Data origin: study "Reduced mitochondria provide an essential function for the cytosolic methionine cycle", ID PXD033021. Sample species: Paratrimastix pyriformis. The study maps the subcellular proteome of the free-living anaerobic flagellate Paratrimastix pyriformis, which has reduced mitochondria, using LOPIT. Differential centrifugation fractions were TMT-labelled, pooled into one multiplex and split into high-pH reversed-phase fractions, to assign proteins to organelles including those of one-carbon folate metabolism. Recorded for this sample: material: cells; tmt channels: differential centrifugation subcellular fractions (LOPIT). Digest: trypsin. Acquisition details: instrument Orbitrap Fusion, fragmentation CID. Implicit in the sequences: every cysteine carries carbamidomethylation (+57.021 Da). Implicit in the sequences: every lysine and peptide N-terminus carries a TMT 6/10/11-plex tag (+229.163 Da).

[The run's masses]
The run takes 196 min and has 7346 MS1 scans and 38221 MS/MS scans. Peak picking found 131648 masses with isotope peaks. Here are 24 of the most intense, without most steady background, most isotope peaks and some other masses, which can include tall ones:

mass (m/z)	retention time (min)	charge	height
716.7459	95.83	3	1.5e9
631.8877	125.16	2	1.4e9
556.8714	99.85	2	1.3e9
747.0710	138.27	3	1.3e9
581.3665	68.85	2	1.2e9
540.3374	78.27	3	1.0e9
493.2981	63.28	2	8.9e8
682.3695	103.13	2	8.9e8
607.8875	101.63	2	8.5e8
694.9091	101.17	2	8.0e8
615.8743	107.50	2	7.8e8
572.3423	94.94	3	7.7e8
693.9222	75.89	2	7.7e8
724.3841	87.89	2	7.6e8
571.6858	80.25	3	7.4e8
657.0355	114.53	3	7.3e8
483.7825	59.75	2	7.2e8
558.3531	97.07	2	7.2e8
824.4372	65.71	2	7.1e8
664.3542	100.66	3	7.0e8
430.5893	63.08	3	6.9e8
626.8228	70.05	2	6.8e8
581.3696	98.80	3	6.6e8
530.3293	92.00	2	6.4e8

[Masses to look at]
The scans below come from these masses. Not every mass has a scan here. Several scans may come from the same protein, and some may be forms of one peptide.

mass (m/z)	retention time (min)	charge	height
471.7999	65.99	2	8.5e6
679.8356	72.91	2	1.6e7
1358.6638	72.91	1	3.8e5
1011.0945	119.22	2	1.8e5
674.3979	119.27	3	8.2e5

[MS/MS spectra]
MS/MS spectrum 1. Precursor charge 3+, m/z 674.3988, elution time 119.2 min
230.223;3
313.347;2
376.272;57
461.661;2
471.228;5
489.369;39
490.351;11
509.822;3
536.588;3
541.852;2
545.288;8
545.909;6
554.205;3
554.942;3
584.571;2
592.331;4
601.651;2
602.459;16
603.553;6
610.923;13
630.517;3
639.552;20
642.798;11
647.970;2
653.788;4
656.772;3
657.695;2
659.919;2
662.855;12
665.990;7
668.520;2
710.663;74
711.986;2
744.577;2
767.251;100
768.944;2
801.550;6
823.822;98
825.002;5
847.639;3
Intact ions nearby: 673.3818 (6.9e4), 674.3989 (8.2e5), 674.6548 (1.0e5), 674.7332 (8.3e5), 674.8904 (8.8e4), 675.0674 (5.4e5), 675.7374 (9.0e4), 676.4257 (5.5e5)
Peptide: SFGASQQTALGAALLK, highly likely, 85%
Source protein: BAR domain (PAPYR_4423, A0ABQ8UKC2)
Marked peaks: 376.272 y1, 489.369 y2, 592.331 b4, 602.459 y3, 801.550 y6

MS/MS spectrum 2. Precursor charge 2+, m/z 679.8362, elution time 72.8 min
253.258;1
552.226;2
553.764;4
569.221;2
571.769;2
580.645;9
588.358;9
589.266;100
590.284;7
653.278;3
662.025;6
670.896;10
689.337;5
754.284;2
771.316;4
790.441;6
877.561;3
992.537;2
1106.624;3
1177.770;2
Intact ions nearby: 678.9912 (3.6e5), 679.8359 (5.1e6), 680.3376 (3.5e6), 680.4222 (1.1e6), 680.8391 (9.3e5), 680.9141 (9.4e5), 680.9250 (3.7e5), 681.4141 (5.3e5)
Peptide: SGTITTSDNAY, highly likely, 90%
Source protein: Elongation factor 2 (PAPYR_8680, A0ABQ8UCI6)
Marked peaks: 569.221 y5, 588.358 b4, 754.284 y7-NH3, 771.316 y7, 790.441 b6

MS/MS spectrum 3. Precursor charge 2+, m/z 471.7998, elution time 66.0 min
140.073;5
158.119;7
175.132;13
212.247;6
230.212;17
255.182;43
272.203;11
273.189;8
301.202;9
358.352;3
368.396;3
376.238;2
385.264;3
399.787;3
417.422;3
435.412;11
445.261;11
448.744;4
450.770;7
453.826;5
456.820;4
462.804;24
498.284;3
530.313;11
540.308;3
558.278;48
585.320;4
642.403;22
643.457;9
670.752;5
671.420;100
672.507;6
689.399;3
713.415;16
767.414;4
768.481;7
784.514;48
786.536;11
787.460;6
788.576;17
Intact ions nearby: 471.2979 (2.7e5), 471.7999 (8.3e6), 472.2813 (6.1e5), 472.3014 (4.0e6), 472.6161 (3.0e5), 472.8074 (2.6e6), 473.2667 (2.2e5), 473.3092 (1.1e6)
Peptide: AGSILPR, highly likely, 95%
Source protein: Neutral alpha-glucosidase AB (PAPYR_5226, A0ABQ8UL30)
Marked peaks: 301.202 b1, 385.264 y3, 445.261 b3, 462.804 parent-H2O^2, 642.403 y6, 671.420 b5, 768.481 b6

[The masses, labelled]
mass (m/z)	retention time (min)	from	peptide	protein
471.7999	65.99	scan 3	AGSILPR	Neutral alpha-glucosidase AB (A0ABQ8UL30)
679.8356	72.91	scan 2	SGTITTSDNAY	Elongation factor 2 (A0ABQ8UCI6)
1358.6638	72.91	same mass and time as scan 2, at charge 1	SGTITTSDNAY	Elongation factor 2 (A0ABQ8UCI6)
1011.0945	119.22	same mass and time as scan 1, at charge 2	SFGASQQTALGAALLK	BAR domain (A0ABQ8UKC2)
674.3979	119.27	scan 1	SFGASQQTALGAALLK	BAR domain (A0ABQ8UKC2)